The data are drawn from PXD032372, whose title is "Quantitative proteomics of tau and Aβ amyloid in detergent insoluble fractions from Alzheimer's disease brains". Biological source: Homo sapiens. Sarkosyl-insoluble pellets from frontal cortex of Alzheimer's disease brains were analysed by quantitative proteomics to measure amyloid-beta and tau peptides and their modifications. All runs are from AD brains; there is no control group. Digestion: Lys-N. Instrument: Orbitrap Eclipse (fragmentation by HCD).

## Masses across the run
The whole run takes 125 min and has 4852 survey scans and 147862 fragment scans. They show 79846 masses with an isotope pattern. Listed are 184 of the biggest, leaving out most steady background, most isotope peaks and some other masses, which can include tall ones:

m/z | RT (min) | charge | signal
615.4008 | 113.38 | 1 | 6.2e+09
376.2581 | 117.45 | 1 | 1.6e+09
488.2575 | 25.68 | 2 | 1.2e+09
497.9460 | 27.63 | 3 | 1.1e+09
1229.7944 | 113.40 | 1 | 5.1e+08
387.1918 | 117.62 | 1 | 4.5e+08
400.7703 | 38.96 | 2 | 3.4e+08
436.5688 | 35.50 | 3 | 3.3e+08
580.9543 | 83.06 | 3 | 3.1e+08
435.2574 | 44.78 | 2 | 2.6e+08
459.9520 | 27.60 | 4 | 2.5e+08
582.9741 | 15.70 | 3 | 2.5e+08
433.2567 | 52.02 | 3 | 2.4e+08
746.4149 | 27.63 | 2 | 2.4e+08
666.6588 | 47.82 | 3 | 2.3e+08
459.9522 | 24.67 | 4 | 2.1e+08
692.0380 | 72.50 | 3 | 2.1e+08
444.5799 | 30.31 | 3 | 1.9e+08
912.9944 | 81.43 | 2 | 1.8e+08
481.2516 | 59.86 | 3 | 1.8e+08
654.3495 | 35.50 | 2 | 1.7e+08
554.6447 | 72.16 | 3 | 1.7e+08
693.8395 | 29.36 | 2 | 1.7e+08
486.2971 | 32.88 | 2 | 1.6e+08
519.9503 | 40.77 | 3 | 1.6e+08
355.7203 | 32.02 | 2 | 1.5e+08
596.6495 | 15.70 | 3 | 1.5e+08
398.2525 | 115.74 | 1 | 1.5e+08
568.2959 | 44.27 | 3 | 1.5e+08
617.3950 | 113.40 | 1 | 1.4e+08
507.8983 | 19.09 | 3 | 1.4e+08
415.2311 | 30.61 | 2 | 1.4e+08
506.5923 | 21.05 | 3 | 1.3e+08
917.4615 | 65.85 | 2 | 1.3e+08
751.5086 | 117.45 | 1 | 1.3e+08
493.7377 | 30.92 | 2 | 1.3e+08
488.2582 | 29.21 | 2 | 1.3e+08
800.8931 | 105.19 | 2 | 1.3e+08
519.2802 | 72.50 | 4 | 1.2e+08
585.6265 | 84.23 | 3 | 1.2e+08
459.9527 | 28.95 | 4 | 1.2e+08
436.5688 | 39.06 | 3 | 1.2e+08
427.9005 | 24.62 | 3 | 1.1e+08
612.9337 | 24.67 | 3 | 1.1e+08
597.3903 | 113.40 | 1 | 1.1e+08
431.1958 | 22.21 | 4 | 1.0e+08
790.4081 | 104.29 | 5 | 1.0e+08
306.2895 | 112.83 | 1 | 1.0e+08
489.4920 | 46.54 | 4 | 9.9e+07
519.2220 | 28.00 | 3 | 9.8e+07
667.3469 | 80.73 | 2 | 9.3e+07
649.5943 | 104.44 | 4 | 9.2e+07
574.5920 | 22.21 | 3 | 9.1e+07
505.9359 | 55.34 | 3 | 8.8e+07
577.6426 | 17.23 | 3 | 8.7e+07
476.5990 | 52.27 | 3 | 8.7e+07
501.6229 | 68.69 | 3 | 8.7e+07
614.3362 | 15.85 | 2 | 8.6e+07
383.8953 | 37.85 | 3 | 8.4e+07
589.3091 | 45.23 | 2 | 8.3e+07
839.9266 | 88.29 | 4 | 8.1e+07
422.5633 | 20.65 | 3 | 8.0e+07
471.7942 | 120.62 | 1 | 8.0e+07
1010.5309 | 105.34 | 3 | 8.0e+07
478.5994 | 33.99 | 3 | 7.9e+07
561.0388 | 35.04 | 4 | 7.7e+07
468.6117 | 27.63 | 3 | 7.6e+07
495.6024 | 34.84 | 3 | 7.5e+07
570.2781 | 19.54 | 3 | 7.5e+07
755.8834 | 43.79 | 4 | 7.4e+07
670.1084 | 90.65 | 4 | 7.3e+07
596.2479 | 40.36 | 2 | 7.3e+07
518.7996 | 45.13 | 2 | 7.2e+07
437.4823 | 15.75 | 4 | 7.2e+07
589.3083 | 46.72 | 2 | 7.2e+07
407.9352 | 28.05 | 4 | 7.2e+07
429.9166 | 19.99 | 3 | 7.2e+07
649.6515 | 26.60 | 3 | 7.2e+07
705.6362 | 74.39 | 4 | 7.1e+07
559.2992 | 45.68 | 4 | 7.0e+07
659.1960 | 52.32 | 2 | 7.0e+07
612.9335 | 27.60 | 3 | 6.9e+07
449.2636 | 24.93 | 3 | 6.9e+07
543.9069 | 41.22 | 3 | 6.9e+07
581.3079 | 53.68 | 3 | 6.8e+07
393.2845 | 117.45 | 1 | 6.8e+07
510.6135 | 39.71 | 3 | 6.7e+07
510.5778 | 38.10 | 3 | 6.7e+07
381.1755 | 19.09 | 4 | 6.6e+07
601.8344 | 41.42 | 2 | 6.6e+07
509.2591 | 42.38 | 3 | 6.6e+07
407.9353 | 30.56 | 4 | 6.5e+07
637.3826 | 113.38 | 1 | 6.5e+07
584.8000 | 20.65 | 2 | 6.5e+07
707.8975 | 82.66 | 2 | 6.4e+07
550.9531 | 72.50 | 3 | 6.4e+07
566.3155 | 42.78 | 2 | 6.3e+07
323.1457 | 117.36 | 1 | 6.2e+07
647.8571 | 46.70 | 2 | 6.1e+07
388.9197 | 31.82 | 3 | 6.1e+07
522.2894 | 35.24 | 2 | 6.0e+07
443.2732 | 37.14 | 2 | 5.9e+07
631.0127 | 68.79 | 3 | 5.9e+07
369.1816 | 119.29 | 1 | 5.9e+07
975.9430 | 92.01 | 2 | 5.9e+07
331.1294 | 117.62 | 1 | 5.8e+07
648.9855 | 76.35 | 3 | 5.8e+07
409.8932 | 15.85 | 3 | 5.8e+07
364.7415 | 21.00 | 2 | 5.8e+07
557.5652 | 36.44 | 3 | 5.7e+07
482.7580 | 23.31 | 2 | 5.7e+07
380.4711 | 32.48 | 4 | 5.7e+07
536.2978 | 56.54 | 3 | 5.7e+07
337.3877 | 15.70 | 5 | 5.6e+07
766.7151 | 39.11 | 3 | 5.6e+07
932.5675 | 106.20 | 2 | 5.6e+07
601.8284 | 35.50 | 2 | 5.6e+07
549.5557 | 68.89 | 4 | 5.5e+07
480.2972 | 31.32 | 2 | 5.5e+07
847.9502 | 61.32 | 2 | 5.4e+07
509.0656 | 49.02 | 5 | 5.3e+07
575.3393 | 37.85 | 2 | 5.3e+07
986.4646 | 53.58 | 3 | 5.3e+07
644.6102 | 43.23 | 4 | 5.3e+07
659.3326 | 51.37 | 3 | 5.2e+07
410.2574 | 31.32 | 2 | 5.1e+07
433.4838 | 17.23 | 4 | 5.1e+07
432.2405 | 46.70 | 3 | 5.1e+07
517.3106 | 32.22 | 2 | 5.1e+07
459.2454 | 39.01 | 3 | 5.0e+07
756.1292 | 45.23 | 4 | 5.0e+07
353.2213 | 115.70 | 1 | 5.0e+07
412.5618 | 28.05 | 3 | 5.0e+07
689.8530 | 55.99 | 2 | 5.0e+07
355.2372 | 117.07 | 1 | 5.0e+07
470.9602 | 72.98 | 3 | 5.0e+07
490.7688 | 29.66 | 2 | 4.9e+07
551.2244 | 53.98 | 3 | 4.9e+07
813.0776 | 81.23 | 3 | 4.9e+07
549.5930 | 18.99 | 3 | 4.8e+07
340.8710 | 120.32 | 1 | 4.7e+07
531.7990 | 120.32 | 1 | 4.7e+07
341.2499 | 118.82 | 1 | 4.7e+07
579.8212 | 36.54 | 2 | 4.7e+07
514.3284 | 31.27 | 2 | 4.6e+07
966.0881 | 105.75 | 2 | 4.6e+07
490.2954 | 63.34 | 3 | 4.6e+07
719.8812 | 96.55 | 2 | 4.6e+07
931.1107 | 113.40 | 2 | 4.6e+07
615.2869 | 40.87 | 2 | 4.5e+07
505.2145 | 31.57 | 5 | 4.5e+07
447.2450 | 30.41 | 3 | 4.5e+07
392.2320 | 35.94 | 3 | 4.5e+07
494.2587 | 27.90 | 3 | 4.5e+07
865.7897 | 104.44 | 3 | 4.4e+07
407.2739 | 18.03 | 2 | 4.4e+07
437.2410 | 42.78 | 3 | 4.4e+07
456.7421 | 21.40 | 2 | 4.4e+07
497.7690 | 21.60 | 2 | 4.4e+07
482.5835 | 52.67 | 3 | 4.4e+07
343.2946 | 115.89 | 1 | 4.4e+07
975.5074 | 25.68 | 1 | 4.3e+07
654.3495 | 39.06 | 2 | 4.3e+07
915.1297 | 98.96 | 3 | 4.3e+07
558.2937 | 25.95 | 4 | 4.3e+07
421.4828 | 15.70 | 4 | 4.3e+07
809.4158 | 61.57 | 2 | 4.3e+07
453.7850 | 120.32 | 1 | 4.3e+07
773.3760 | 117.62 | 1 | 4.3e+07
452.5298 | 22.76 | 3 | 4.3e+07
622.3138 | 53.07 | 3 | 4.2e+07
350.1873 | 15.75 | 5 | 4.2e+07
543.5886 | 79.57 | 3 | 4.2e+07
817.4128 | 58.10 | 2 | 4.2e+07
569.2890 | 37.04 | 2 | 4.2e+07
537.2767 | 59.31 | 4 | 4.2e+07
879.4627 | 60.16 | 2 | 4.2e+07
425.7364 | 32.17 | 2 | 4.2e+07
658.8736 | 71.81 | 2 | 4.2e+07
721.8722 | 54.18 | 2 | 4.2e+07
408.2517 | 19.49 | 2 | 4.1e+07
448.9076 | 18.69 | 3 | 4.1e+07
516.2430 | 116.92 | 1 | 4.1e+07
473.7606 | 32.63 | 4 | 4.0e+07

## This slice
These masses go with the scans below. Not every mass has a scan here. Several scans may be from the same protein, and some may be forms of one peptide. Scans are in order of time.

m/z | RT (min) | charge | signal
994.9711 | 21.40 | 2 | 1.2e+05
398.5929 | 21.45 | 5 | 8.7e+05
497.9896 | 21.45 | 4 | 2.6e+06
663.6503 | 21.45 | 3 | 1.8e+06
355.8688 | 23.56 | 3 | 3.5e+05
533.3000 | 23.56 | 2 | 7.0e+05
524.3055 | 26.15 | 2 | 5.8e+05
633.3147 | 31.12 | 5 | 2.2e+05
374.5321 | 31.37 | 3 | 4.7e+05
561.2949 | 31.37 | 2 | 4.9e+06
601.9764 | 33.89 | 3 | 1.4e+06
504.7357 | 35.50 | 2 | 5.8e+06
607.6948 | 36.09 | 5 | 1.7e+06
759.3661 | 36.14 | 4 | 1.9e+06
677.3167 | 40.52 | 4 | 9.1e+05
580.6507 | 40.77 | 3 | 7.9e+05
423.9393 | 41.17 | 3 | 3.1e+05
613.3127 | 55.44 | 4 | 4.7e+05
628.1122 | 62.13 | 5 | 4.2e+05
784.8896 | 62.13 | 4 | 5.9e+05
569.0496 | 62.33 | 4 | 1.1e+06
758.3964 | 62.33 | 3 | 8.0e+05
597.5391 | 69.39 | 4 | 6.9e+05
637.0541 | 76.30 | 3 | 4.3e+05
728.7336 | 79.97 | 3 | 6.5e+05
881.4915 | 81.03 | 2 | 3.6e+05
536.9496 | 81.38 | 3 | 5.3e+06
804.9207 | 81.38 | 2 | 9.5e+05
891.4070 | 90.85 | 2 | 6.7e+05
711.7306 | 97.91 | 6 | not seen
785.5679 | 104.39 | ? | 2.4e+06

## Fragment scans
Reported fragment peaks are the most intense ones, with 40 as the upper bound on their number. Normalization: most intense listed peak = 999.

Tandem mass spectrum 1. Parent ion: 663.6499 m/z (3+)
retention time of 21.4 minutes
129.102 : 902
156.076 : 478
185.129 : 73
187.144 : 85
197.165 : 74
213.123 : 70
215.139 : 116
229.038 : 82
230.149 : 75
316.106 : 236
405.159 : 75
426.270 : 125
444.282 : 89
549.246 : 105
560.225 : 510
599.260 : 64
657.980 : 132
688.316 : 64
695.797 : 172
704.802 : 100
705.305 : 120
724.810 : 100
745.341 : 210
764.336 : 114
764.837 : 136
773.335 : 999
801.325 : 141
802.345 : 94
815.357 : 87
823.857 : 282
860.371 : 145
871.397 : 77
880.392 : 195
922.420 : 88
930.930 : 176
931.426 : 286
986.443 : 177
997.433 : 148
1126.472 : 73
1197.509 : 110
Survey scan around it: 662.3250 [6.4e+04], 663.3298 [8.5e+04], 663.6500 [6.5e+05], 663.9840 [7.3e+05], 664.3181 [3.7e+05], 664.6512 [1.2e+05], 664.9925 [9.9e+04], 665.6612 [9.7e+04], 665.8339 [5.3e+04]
Explained peaks:
156.08  y1+ +H
316.11  y2+ +C[+57.0215]
560.23  y4+ +PF
688.32  y5+ +K
745.34  y6+ +G
860.37  y7+ +D
997.43  y8+ +H
1126.47  y9+ +E
1197.51  y10+ +A
599.26  y10++
724.81  y13++ +GGH
773.34  y14++ +P
823.86  y15++ +T
880.39  y16++ +L
930.93  y17++ +T
230.15  b2+ +KT
444.28  b4+ +LT
764.34  y14-H2O++
815.36  y15-NH3++
871.40  y16-H2O++
922.42  y17-NH3++
213.12  b2-NH3+
426.27  b4-H2O+
657.98  p-NH3+++
187.14  internal TL-CO
215.14  internal TL
405.16  internal PFC[+57.0215]
764.84  y14-H2O++ isotope
931.43  y17++ isotope
Plausible peptides:
  KTLTPGGHAEHDGKPFC[+57.0215]H, secure
Source protein: Cysteine-rich protein 2 (CRIP2, P52943)

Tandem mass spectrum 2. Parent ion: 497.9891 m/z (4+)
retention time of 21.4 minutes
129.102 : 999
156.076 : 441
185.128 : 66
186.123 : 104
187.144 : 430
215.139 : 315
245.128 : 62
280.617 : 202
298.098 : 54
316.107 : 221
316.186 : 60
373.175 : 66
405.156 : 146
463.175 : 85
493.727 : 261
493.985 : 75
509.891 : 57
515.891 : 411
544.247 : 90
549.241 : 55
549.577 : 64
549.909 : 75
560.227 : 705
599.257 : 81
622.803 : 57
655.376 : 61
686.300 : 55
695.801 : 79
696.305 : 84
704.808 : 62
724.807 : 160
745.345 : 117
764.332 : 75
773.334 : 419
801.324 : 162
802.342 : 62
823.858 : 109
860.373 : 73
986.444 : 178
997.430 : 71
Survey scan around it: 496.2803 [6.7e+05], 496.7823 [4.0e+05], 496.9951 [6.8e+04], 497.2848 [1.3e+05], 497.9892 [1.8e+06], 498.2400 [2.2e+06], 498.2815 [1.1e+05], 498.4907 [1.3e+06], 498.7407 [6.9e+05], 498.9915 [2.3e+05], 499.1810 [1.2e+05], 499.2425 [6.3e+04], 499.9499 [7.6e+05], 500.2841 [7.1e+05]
The same neutral mass as scan 1, at another charge and at about the same time. The peaks in common include that scan's y4+, y6+, y7+, y8+, y10++, y13++, y14++ and y15++.
Explained peaks:
156.08  y1+ +H
316.11  y2+ +C[+57.0215]
463.18  y3+ +F
560.23  y4+ +P
280.62  y4++
745.35  y6+ +GK
373.18  y6++
860.37  y7+ +D
997.43  y8+ +H
599.26  y10++ +AE
724.81  y13++ +GGH
773.33  y14++ +P
515.89  y14+++
823.86  y15++ +T
549.58  y15+++
655.38  b7+
622.80  b12++
298.10  y2-H2O+
764.33  y14-H2O++
186.12  internal GK
187.14  internal TL-CO
215.14  internal TL
245.13  internal PF
316.19  internal TLT
405.16  internal PFC[+57.0215]
549.24  internal PGGHAE
549.91  y15+++ isotope
Plausible peptides:
  KTLTPGGHAEHDGKPFC[+57.0215]H, secure
Source protein: Cysteine-rich protein 2 (CRIP2, P52943)

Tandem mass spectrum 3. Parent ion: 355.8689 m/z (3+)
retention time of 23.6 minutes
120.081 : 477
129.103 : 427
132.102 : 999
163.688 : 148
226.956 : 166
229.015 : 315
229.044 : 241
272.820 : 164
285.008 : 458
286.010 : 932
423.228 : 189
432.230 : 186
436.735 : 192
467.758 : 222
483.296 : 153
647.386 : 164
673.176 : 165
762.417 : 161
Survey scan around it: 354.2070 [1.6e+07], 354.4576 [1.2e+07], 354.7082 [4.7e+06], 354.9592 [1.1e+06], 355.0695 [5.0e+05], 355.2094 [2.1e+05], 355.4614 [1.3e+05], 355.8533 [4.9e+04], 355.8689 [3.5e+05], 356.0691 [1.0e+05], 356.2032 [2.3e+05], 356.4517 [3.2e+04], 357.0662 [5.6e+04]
Explained peaks:
132.10  y1+ +L
129.10  b2++ +KK
647.39  b5+ +KDF
762.42  b6+ +D
432.23  b7++ +T
467.76  b8++ +A
483.30  b4-NH3+
423.23  b7-H2O++
120.08  Imm-F
Plausible peptides:
  KKKDFDTAL, secure
Source protein: Stress-induced-phosphoprotein 1 (STIP1, P31948)

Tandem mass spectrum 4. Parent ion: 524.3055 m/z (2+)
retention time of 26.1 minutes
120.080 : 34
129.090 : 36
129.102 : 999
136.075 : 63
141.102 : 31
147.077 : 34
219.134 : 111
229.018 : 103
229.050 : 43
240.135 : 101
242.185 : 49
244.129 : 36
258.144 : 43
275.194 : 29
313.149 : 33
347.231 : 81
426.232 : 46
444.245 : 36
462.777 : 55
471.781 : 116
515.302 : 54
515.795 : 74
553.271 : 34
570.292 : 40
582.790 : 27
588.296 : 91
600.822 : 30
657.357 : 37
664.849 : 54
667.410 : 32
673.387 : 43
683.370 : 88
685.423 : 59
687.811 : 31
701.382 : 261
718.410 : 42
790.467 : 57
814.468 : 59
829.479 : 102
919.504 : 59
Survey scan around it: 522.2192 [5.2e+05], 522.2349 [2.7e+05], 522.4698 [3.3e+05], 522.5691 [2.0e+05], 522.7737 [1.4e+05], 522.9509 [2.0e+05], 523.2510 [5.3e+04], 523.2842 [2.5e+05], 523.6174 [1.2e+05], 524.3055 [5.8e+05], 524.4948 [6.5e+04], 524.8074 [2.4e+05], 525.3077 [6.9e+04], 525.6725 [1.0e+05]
Explained peaks:
219.13  y2+ +LS
347.23  y3+ +K
790.47  y8+
919.50  y9+ +E
258.14  b2+ +KE
244.13  b5++ +TGA
588.30  b6+ +T
701.38  b7+ +I
829.48  b8+ +K
471.78  b9++ +L
240.14  b2-H2O+
570.29  b6-H2O+
683.37  b7-H2O+
462.78  b9-H2O++
673.39  a7+
515.30  p-H2O++
515.80  p-NH3++
242.19  internal IK
Plausible peptides:
  KETGATIKLS, secure
Source protein: RNA-binding protein Nova-1 (NOVA1, P51513) (or a close relative)

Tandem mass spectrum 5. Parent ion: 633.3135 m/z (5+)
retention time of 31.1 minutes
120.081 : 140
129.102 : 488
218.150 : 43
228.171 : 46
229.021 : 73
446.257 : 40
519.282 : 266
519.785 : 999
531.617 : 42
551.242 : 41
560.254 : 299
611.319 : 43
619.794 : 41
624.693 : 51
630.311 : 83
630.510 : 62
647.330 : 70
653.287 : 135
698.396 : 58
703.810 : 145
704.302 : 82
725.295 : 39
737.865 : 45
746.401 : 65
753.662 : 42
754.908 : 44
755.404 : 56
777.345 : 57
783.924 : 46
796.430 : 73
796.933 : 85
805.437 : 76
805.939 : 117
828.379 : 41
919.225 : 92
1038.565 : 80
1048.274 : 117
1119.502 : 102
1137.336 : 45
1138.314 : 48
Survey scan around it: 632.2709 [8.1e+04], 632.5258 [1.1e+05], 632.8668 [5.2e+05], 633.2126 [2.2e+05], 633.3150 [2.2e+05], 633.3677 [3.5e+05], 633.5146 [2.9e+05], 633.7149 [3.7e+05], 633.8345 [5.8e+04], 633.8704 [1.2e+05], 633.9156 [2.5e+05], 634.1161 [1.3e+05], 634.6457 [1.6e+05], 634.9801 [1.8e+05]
Explained peaks:
647.33  y5+
1119.50  y9+
560.25  y9++
653.29  y11++ +GE
703.81  y12++ +T
777.35  y13++ +F
754.91  b16++
805.44  b17++ +T
129.10  y1-H2O+
746.40  b16-NH3++
796.43  b17-H2O++
120.08  Imm-F
755.40  b16++ isotope
796.93  b17-H2O++ isotope
805.94  b17++ isotope
Plausible peptides:
  KASGPPKGPSRASSVTTFTGEPNTC[+57.0215]PRC[+57.0215]SK, uncertain
Source protein: Cysteine-rich protein 2 (CRIP2, P52943), if the peptide is right

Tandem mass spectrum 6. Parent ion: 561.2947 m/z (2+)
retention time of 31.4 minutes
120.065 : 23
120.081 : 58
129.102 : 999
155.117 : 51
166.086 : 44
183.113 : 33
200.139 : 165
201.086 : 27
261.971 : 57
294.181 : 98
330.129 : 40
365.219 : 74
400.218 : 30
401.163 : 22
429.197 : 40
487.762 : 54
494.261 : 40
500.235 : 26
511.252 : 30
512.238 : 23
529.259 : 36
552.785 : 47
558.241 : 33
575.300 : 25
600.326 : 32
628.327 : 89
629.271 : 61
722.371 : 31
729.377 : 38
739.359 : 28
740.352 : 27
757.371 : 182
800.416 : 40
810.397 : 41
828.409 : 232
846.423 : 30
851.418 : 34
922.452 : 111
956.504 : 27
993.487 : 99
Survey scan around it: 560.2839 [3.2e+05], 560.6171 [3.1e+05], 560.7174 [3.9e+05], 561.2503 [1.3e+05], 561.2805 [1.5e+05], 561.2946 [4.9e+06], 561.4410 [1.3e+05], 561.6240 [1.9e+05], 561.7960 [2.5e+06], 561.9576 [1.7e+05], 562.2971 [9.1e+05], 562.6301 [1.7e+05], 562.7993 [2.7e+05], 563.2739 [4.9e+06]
Explained peaks:
166.09  y1+ +F
294.18  y2+ +K
365.22  y3+ +A
494.26  y4+ +E
722.37  y6+ +EV
851.42  y7+ +E
922.45  y8+ +A
993.49  y9+ +A
200.14  b2+ +KA
400.22  b4+ +AE
529.26  b5+ +E
628.33  b6+ +V
757.37  b7+ +E
828.41  b8+ +A
956.50  b9+ +K
183.11  b2-NH3+
511.25  b5-H2O+
512.24  b5-NH3+
739.36  b7-H2O+
740.35  b7-NH3+
810.40  b8-H2O+
729.38  a7+
800.42  a8+
552.79  p-NH3++
201.09  internal AE
330.13  internal AEE
401.16  internal AAEE
429.20  internal AEEV
120.08  Imm-F
Plausible peptides:
  KAAEEVEAKF, secure
Source protein: MICOS complex subunit MIC19 (CHCHD3, Q9NX63)

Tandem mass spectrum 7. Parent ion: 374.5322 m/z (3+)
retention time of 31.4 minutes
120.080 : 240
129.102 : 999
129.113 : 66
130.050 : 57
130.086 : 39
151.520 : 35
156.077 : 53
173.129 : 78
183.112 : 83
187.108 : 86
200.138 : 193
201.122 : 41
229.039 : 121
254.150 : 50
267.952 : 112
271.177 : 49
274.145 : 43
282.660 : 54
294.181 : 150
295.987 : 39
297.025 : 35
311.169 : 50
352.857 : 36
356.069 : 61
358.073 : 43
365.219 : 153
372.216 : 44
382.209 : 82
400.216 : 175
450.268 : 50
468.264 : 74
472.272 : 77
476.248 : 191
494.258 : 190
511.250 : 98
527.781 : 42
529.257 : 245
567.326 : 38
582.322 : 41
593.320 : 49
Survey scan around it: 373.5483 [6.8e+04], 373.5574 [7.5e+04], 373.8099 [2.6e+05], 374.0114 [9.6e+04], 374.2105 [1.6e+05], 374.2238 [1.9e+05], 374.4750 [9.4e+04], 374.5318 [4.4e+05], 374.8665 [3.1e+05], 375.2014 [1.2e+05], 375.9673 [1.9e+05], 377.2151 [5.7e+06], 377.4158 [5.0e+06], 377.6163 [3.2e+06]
Same neutral mass as scan 6, in a different charge state and at about the same time. Recurring here: scan 6's b2+, b4+, b5+, y2+, y3+ and y4+.
Explained peaks:
294.18  y2+ +KF
365.22  y3+ +A
183.11  y3++
494.26  y4+ +E
593.32  y5+ +V
200.14  b2+ +KA
271.18  b3+ +A
400.22  b4+ +E
529.26  b5+ +E
476.25  y4-H2O+
254.15  b3-NH3+
382.21  b4-H2O+
511.25  b5-H2O+
120.08  Imm-F
Plausible peptides:
  KAAEEVEAKF, secure
Source protein: MICOS complex subunit MIC19 (CHCHD3, Q9NX63)

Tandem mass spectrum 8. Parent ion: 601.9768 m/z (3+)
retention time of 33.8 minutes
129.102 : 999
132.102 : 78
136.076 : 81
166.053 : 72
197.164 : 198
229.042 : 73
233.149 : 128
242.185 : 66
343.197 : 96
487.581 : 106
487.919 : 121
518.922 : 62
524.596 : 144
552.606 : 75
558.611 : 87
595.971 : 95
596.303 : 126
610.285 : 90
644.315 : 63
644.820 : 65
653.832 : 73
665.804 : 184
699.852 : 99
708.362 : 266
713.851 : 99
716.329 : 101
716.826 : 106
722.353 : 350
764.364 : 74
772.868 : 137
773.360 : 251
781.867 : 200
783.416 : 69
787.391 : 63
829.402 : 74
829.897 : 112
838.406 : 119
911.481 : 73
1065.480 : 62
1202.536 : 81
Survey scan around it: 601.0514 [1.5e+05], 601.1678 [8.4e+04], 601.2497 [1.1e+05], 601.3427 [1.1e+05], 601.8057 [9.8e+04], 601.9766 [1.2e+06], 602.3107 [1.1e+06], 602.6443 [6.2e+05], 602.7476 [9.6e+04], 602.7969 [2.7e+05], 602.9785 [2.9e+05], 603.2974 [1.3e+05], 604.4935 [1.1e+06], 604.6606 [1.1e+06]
Explained peaks:
132.10  y1+ +L
233.15  y2+ +T
781.87  y12++
838.41  y13++ +I
242.19  b2+ +KI
653.83  b10++
722.35  b11++ +H
343.20  y3-H2O+
716.33  y11-H2O++
716.83  y11-NH3++
772.87  y12-H2O++
773.36  y12-NH3++
829.40  y13-H2O++
829.90  y13-NH3++
644.82  b10-H2O++
713.85  b11-NH3++
595.97  p-H2O+++
596.30  p-NH3+++
136.08  Imm-Y
Plausible peptides:
  KILQC[+57.0215]YRENTHQTL, probable
Source protein: MICOS complex subunit MIC19 (CHCHD3, Q9NX63)

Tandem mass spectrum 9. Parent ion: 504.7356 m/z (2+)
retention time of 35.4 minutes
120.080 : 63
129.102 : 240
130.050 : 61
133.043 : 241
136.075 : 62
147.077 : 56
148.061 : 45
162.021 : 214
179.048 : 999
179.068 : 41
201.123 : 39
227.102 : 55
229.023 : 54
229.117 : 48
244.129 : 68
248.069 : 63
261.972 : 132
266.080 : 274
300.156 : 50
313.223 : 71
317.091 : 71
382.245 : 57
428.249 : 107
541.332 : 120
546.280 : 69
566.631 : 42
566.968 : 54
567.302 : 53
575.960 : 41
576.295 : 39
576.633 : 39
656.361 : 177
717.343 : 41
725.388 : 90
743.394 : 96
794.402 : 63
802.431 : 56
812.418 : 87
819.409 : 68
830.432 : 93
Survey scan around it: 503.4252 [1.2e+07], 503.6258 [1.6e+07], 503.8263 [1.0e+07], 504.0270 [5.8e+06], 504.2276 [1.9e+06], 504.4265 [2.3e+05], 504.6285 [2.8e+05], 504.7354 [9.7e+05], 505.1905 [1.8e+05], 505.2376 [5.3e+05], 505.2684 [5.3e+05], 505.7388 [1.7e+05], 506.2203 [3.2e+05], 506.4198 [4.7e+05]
Explained peaks:
179.05  y1+ +C[+57.0215]
266.08  y2+ +S
313.22  b3+ +KAL
428.25  b4+ +D
541.33  b5+ +L
656.36  b6+ +D
743.39  b7+ +S
830.43  b8+ +S
248.07  y2-H2O+
725.39  b7-H2O+
812.42  b8-H2O+
802.43  a8+
201.12  internal LD-CO
229.12  internal LD
300.16  internal ALD
133.04  Imm-C(cam)
Plausible peptides:
  KALDLDSSC[+57.0215], secure
Source protein: Stress-induced-phosphoprotein 1 (STIP1, P31948)

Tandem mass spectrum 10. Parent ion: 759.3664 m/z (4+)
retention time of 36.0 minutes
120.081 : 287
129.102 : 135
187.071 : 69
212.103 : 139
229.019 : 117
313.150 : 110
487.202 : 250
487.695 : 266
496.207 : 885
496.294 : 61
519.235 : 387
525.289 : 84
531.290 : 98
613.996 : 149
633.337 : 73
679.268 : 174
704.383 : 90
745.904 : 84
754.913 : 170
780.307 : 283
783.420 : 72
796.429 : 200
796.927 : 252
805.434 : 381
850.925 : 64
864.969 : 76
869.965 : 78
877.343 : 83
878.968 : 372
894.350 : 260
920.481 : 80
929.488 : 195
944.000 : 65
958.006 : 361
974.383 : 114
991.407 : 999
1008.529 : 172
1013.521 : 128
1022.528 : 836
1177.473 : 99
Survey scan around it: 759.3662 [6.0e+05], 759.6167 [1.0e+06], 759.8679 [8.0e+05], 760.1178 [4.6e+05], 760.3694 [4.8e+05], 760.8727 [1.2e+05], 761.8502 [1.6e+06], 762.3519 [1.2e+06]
Explained peaks:
519.24  y4+
679.27  y5+ +C[+57.0215]
780.31  y6+ +T
894.35  y7+ +N
991.41  y8+ +P
496.21  y8++
1177.47  y10+ +GE
704.38  b15++
754.91  b16++ +T
805.43  b17++ +T
878.97  b18++ +F
929.49  b19++ +T
958.01  b20++ +G
1022.53  b21++ +E
974.38  y8-NH3+
487.20  y8-H2O++
487.70  y8-NH3++
745.90  b16-H2O++
796.43  b17-H2O++
796.93  b17-NH3++
869.97  b18-H2O++
920.48  b19-H2O++
1013.52  b21-H2O++
187.07  internal GE
212.10  internal PN
313.15  internal PNT
120.08  Imm-F
Plausible peptides:
  KASGPPKGPSRASSVTTFTGEPNTC[+57.0215]PRC[+57.0215]S, probable
Source protein: Cysteine-rich protein 2 (CRIP2, P52943)

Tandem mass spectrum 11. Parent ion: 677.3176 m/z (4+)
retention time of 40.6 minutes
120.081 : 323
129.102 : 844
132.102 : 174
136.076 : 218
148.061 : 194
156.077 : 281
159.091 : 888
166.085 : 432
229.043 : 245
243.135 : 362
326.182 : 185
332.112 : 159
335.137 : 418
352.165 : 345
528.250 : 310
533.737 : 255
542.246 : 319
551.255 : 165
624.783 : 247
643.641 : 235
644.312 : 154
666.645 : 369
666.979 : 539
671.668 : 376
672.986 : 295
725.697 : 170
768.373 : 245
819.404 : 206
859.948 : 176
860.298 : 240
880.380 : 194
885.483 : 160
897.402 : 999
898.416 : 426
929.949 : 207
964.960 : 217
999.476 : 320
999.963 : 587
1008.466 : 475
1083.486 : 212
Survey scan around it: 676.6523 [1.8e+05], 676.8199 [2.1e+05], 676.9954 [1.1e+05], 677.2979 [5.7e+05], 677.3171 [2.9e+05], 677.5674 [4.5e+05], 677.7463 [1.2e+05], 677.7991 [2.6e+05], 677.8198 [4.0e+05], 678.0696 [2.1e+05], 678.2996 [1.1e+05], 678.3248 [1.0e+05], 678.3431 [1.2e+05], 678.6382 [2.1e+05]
Explained peaks:
132.10  y1+ +L
819.40  b16++
964.96  b19++ +YGA
643.64  b19+++
1008.47  b20++ +S
243.14  y2-H2O+
999.48  b20-H2O++
999.96  b20-NH3++
136.08  Imm-Y
Plausible peptides:
  KESSPSGSKSQRYSGAYGASVSDEEL, uncertain
Source protein: MICOS complex subunit MIC19 (CHCHD3, Q9NX63), if the peptide is right

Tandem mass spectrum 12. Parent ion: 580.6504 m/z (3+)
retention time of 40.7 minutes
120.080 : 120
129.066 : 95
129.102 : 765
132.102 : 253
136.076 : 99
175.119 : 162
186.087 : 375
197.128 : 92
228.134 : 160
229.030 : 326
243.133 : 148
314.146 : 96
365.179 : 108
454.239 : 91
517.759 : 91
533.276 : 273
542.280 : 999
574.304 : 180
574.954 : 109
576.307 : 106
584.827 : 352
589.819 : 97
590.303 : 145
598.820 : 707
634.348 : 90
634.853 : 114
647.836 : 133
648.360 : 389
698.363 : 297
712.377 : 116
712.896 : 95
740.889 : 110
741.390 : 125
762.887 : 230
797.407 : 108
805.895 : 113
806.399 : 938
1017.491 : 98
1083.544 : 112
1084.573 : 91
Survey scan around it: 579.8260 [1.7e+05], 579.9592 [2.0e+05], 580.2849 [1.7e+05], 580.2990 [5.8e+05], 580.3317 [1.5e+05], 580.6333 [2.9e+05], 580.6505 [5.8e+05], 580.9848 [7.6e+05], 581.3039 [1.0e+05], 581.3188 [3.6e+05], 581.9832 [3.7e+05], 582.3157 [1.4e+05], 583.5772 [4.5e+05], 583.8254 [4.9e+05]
Explained peaks:
132.10  y1+ +I
1083.54  b11+
542.28  b11++
598.82  b12++ +I
648.36  b13++ +V
712.38  b14++ +Q
740.89  b15++ +G
243.13  y2-NH3+
797.41  y16-H2O++
533.28  b11-H2O++
589.82  b12-H2O++
590.30  b12-NH3++
314.15  internal QGQ
741.39  b15++ isotope
Plausible peptides:
  KARGSPPTSSNIVQGQI, probable
Source protein: WD repeat-containing protein 7 (WDR7, Q9Y4E6)

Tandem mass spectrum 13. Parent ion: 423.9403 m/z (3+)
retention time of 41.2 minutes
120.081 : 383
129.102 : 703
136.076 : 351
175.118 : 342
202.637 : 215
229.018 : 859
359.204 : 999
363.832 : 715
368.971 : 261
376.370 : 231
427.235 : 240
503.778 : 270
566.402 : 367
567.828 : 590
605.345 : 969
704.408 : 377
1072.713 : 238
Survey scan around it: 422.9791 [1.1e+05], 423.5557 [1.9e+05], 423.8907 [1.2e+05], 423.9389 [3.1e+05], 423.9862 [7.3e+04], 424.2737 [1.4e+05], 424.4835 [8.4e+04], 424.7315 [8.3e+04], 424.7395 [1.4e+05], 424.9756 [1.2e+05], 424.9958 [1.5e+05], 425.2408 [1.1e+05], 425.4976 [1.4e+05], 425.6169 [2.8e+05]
Explained peaks:
175.12  y1+ +R
359.20  y3+ +PS
605.35  y5+ +FV
704.41  y6+ +V
129.10  b2++ +KK
566.40  b5+ +PVI
120.08  Imm-F
Plausible peptides:
  KKPVIVFVPSR, secure
Source protein: U5 small nuclear ribonucleoprotein 200 kDa helicase (SNRNP200, O75643)

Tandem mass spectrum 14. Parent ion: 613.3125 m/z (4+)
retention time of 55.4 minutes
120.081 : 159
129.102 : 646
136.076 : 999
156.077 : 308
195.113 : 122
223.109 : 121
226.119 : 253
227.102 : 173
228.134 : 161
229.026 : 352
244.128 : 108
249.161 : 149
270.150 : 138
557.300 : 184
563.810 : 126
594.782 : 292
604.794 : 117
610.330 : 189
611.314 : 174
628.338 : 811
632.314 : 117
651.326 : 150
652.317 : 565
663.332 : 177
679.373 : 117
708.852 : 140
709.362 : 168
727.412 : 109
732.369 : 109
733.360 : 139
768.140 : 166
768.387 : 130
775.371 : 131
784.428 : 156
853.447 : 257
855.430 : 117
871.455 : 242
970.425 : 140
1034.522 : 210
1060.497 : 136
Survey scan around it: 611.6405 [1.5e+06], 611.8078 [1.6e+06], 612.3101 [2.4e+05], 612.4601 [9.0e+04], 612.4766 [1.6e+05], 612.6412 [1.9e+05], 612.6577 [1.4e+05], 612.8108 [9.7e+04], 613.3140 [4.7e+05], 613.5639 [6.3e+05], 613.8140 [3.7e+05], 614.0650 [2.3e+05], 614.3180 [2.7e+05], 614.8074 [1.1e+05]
Explained peaks:
244.13  y2+ +QP
652.32  y11++
708.85  y12++ +I
557.30  b6+
628.34  b7+ +A
727.41  b8+ +V
784.43  b9+ +G
871.46  b10+ +S
1034.52  b11+ +Y
226.12  y2-H2O+
227.10  y2-NH3+
270.15  b6-H2O++
610.33  b7-H2O+
611.31  b7-NH3+
853.45  b10-H2O+
228.13  internal VQ
136.08  Imm-Y
Plausible peptides:
  KGVNTGAVGSYIYDRDPEGKVQP, probable
Source protein: Cysteine-rich protein 2 (CRIP2, P52943)

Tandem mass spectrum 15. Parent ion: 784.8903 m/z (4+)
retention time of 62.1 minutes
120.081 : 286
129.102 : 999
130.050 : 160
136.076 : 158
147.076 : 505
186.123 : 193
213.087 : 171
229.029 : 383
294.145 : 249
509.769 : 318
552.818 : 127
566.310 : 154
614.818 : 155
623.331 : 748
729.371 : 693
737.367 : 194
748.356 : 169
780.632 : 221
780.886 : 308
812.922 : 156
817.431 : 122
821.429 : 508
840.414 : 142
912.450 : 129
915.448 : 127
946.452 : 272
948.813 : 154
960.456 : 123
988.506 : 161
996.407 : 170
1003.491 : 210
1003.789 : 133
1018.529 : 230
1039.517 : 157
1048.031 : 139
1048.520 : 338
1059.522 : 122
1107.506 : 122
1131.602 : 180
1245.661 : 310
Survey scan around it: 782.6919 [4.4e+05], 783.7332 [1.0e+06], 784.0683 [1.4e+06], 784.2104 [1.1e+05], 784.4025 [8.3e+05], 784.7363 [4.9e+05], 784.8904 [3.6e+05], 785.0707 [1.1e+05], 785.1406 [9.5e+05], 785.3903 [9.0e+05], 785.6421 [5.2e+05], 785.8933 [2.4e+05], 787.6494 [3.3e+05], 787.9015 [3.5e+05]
Explained peaks:
147.08  y1+ +Q
294.15  y2+ +F
996.41  y8+
748.36  y12++
840.41  y14++ +LA
946.45  y16++ +PD
960.46  y24+++
1003.49  y25+++ +E
1018.53  b8+
509.77  b8++
1131.60  b9+ +I
566.31  b9++
1245.66  b10+ +N
623.33  b10++
729.37  b12++ +PD
821.43  b14++ +LA
130.05  y1-NH3+
1107.51  y9-NH3+
614.82  b10-NH3++
812.92  b14-NH3++
780.63  p-NH3++++
186.12  internal KG
213.09  internal PD
120.08  Imm-F
136.08  Imm-Y
780.89  p-NH3++++ isotope
Plausible peptides:
  KEQERLAYINPDLALEEKNKGNEC[+57.0215]FQ, probable
Source protein: Stress-induced-phosphoprotein 1 (STIP1, P31948)

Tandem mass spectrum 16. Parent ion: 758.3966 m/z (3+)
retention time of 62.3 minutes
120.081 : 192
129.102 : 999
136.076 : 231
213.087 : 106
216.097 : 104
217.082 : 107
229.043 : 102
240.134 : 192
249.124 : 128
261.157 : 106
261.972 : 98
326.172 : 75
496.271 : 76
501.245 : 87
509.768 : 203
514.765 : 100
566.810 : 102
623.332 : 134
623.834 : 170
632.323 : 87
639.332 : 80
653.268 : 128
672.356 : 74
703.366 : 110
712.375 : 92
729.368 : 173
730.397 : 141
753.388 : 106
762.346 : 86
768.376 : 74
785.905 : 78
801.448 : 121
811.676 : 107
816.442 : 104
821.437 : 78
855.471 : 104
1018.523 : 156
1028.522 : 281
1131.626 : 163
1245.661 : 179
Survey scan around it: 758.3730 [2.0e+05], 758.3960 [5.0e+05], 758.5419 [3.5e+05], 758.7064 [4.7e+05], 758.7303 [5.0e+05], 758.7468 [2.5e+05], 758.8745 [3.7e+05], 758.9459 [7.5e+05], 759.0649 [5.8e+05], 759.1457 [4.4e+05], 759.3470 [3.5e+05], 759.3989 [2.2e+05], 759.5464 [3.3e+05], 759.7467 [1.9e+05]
Against scan 15, this peptide measures about 863.36 Da lighter. Recurring here: scan 15's b8+, b8++, b9+, b10+, b10++, b12++ and b14++. Moved by the same mass, divided by the ion's charge: that scan's y16++ to 514.77 (y9++ here).
Explained peaks:
261.16  y2+ +KN
632.32  y5+ +LEE
703.37  y6+ +A
816.44  y7+ +L
1028.52  y9+ +PD
514.77  y9++
855.47  b7+
1018.52  b8+ +Y
509.77  b8++
1131.63  b9+ +I
1245.66  b10+ +N
623.33  b10++
729.37  b12++ +PD
785.91  b13++ +L
821.44  b14++ +A
240.13  b2-H2O+
249.12  b4-H2O++
213.09  internal PD
326.17  internal PDL
639.33  internal PDLALE
136.08  Imm-Y
623.83  b10++ isotope
Plausible peptides:
  KEQERLAYINPDLALEEKN, probable
Source protein: Stress-induced-phosphoprotein 1 (STIP1, P31948)

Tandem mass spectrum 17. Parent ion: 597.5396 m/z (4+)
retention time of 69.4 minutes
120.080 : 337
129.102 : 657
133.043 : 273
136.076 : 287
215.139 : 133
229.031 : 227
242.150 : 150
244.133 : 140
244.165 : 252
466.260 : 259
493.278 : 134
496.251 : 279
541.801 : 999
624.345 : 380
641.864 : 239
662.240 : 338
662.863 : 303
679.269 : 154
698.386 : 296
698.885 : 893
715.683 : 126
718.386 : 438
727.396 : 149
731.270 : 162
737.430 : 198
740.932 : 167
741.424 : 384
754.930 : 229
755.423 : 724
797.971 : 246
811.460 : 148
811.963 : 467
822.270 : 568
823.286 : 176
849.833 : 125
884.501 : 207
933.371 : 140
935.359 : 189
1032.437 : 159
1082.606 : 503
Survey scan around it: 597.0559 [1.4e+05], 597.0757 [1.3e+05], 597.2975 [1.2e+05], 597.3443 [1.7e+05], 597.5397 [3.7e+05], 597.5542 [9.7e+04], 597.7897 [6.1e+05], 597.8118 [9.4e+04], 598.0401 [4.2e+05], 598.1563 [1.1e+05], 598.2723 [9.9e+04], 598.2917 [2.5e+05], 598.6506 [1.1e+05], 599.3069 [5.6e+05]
Explained peaks:
496.25  y4+
624.35  y5+ +K
737.43  y6+ +I
884.50  y7+ +F
493.28  y8++ +T
1082.61  y9+ +P
541.80  y9++
662.86  y11++ +LE
244.13  b2+ +KD
662.24  b5+ +C[+57.0215]EE
822.27  b6+ +C[+57.0215]
935.36  b7+ +I
718.39  y12-NH3++
242.15  internal IQ
120.08  Imm-F
133.04  Imm-C(cam)
136.08  Imm-Y
Plausible peptides:
  KDC[+57.0215]EEC[+57.0215]IQLEPTFIKGYTR, secure
Source protein: Stress-induced-phosphoprotein 1 (STIP1, P31948)

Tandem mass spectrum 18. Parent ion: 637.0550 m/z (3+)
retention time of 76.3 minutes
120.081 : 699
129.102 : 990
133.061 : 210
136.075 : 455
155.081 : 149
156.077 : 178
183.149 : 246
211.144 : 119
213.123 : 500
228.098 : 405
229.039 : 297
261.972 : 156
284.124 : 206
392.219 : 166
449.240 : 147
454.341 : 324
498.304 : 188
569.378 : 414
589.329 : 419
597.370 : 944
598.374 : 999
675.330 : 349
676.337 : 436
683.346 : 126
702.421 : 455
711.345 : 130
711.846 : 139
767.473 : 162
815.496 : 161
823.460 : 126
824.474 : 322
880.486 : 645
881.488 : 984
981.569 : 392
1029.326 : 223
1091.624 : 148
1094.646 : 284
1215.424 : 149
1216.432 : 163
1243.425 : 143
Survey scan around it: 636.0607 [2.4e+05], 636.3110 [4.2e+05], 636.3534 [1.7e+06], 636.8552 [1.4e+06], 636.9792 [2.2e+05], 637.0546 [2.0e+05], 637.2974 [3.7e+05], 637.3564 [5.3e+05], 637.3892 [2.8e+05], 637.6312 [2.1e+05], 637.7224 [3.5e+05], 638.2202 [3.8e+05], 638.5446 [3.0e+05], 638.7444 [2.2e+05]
Explained peaks:
589.33  y7+
702.42  y8+ +I
815.50  y9+ +I
454.34  b4+
981.57  b10+
1094.65  b11+ +L
Plausible peptides:
  KIIVPNSTAGLIIGKGGATV, uncertain
  KLIVPNSTAGLIIGKGGATV, uncertain
The I/L forms fit the peaks equally well.
Source protein: RNA-binding protein Nova-1 (NOVA1, P51513) (or a close relative)

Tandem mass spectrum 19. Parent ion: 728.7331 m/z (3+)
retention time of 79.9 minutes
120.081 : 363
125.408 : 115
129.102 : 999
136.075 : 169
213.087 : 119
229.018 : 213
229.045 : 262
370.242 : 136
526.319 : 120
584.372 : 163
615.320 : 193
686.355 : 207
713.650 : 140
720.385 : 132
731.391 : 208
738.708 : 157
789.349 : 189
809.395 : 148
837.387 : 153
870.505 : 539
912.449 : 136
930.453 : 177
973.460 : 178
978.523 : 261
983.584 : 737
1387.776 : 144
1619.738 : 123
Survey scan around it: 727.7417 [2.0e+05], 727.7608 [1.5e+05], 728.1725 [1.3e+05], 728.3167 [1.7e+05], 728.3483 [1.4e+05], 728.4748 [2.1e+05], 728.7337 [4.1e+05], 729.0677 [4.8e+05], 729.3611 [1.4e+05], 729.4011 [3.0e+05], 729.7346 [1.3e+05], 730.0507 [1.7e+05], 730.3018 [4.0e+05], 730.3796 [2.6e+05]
Explained peaks:
930.45  y9+
370.24  b3+ +KLQ
584.37  b5+ +TL
870.51  b8+ +ATN
983.58  b9+ +L
978.52  b19++
912.45  y9-H2O+
Plausible peptides:
  KLQTLATNLLASEASDKGNLP, probable
Source protein: WD repeat-containing protein 7 (WDR7, Q9Y4E6)

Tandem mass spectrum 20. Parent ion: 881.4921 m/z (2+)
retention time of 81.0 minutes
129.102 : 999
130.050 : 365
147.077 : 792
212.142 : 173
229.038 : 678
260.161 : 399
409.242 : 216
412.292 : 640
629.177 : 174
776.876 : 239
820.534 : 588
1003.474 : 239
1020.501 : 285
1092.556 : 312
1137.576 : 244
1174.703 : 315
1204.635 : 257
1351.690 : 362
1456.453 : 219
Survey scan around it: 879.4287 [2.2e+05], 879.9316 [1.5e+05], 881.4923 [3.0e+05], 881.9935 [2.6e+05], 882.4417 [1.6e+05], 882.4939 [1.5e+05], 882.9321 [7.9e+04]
Explained peaks:
147.08  y1+ +Q
260.16  y2+ +L
412.29  b4+
820.53  b8+
130.05  y1-NH3+
409.24  internal PPLT
Plausible peptides:
  KLGLPPLTPEQQEALQ, probable
Source protein: Poly(U)-binding-splicing factor PUF60 (PUF60, Q9UHX1)

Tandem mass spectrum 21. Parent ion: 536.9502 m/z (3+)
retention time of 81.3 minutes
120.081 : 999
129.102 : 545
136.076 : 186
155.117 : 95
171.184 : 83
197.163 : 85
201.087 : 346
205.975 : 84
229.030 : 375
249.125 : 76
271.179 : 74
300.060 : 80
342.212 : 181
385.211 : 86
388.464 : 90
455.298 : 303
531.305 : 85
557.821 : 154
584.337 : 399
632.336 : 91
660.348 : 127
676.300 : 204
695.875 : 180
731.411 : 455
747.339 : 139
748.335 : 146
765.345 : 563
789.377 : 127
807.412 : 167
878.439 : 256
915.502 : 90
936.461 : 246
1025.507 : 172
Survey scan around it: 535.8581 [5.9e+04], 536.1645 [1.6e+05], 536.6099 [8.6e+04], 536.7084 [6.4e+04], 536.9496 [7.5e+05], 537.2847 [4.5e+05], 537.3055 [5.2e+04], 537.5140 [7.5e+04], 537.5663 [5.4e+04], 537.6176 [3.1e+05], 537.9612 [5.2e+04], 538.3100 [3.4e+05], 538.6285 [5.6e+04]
Explained peaks:
765.35  y6+
878.44  y7+ +L
1025.51  y8+ +F
271.18  b3+ +KAA
342.21  b4+ +A
455.30  b5+ +L
584.34  b6+ +E
731.41  b7+ +F
557.82  b10++ +LNR
695.88  b12++ +FE
201.09  y2-H2O+
747.34  y6-H2O+
748.34  y6-NH3+
385.21  internal AALE
531.31  internal FLNR
120.08  Imm-F
Plausible peptides:
  KAAALEFLNRFEEA, secure
Source protein: Stress-induced-phosphoprotein 1 (STIP1, P31948)

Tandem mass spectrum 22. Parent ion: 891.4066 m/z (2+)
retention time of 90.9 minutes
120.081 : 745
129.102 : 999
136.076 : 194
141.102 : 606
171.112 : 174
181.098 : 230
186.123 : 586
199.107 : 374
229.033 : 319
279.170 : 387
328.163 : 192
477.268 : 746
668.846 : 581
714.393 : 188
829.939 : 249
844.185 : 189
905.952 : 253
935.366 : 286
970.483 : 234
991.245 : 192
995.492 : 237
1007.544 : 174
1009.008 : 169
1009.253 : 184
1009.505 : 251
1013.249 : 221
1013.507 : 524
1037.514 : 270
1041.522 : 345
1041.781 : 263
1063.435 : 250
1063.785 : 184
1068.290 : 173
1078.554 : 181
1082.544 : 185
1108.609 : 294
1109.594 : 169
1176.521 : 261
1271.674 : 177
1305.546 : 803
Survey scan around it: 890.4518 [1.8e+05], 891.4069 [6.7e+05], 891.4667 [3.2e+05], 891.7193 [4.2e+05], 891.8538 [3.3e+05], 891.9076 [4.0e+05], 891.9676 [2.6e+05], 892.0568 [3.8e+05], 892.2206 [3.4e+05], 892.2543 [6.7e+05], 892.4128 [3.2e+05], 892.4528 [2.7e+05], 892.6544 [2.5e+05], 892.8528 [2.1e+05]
Relative to scan 17, this peptide measures about 605.33 Da lighter. The peaks in common include that scan's b7+. Shifted by that mass: that scan's y7+ to 279.17 (y2+ here), y9+ to 477.27 (y4+ here).
Explained peaks:
279.17  y2+ +FI
477.27  y4+ +PT
935.37  b7+
1063.44  b8+ +Q
1176.52  b9+ +L
1305.55  b10+ +E
120.08  Imm-F
Plausible peptides:
  KDC[+57.0215]EEC[+57.0215]IQLEPTFI, probable
Source protein: Stress-induced-phosphoprotein 1 (STIP1, P31948)

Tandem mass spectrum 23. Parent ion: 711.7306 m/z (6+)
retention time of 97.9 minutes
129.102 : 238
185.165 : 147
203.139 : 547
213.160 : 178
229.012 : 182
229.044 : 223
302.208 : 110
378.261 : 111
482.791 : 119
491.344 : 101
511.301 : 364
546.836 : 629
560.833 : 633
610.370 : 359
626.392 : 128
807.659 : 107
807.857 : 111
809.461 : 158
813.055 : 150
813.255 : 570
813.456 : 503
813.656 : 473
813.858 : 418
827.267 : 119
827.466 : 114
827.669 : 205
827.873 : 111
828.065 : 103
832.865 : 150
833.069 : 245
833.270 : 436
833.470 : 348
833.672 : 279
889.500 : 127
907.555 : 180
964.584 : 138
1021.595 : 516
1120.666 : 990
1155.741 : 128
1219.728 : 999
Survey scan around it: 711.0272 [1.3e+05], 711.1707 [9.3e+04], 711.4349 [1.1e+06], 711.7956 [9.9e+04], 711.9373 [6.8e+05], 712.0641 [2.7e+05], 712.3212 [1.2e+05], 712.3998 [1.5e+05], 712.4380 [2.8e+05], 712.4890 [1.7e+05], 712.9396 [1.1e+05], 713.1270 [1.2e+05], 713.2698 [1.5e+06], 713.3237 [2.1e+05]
Explained peaks: nothing assigned
Plausible peptides: no reliable match

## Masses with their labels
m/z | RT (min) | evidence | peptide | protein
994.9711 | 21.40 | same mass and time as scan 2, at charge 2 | KTLTPGGHAEHDGKPFC[+57.0215]H | CRIP2
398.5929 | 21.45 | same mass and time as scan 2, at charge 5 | KTLTPGGHAEHDGKPFC[+57.0215]H | CRIP2
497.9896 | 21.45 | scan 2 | KTLTPGGHAEHDGKPFC[+57.0215]H | CRIP2
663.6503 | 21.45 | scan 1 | KTLTPGGHAEHDGKPFC[+57.0215]H | CRIP2
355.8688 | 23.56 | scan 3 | KKKDFDTAL | STIP1
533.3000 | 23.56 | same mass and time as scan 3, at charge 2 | KKKDFDTAL | STIP1
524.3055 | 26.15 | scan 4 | KETGATIKLS | NOVA1 (or a close relative)
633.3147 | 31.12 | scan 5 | KASGPPKGPSRASSVTTFTGEPNTC[+57.0215]PRC[+57.0215]SK (uncertain) | CRIP2, if the peptide is right
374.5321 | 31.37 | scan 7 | KAAEEVEAKF | CHCHD3
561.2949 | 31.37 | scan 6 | KAAEEVEAKF | CHCHD3
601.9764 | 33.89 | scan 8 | KILQC[+57.0215]YRENTHQTL | CHCHD3
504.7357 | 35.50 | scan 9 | KALDLDSSC[+57.0215] | STIP1
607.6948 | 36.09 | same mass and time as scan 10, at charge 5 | KASGPPKGPSRASSVTTFTGEPNTC[+57.0215]PRC[+57.0215]S | CRIP2
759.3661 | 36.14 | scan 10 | KASGPPKGPSRASSVTTFTGEPNTC[+57.0215]PRC[+57.0215]S | CRIP2
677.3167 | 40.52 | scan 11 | KESSPSGSKSQRYSGAYGASVSDEEL (uncertain) | CHCHD3, if the peptide is right
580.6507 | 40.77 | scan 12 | KARGSPPTSSNIVQGQI | WDR7
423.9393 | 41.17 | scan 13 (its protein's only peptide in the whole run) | KKPVIVFVPSR | SNRNP200 (rests on one peptide)
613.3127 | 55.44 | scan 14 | KGVNTGAVGSYIYDRDPEGKVQP | CRIP2
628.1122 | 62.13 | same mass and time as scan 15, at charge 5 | KEQERLAYINPDLALEEKNKGNEC[+57.0215]FQ | STIP1
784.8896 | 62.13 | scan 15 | KEQERLAYINPDLALEEKNKGNEC[+57.0215]FQ | STIP1
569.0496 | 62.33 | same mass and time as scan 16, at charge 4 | KEQERLAYINPDLALEEKN | STIP1
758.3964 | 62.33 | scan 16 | KEQERLAYINPDLALEEKN | STIP1
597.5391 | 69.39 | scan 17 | KDC[+57.0215]EEC[+57.0215]IQLEPTFIKGYTR | STIP1
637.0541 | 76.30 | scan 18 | KIIVPNSTAGLIIGKGGATV (I or L uncertain) | NOVA1 (or a close relative)
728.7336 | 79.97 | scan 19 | KLQTLATNLLASEASDKGNLP | WDR7
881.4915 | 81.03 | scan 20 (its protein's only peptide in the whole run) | KLGLPPLTPEQQEALQ | PUF60 (rests on one peptide)
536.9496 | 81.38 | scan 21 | KAAALEFLNRFEEA | STIP1
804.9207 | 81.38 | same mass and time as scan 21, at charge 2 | KAAALEFLNRFEEA | STIP1
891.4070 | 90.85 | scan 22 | KDC[+57.0215]EEC[+57.0215]IQLEPTFI | STIP1
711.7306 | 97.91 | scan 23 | no label | -
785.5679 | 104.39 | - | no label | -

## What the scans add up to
- Scans 1, 2, 10 and 14: 3 peptides of Cysteine-rich protein 2 (CRIP2, P52943). These scans cover residues 37-54, 102-130 and 186-208 of its 208 residues. Scan 5 may belong here too.
- Scans 3, 9, 15, 16, 17, 21 and 22: 7 peptides of Stress-induced-phosphoprotein 1 (STIP1, P31948). These scans cover residues 78-91, 237-245, 347-372, 415-433 and 453-461 of its 543 residues.
- Scans 4 and 18: 2 peptides of RNA-binding protein Nova-1 (NOVA1, P51513). These scans cover residues 77-86 and 175-194 of its 507 residues. Each could also come from a close relative.
- Scans 6, 7 and 8: 2 peptides of MICOS complex subunit MIC19 (CHCHD3, Q9NX63). These scans cover residues 165-174 and 189-202 of its 227 residues. Scan 11 may belong here too.
- Scans 12 and 19: 2 peptides of WD repeat-containing protein 7 (WDR7, Q9Y4E6). These scans cover residues 647-667 and 931-947 of its 1490 residues.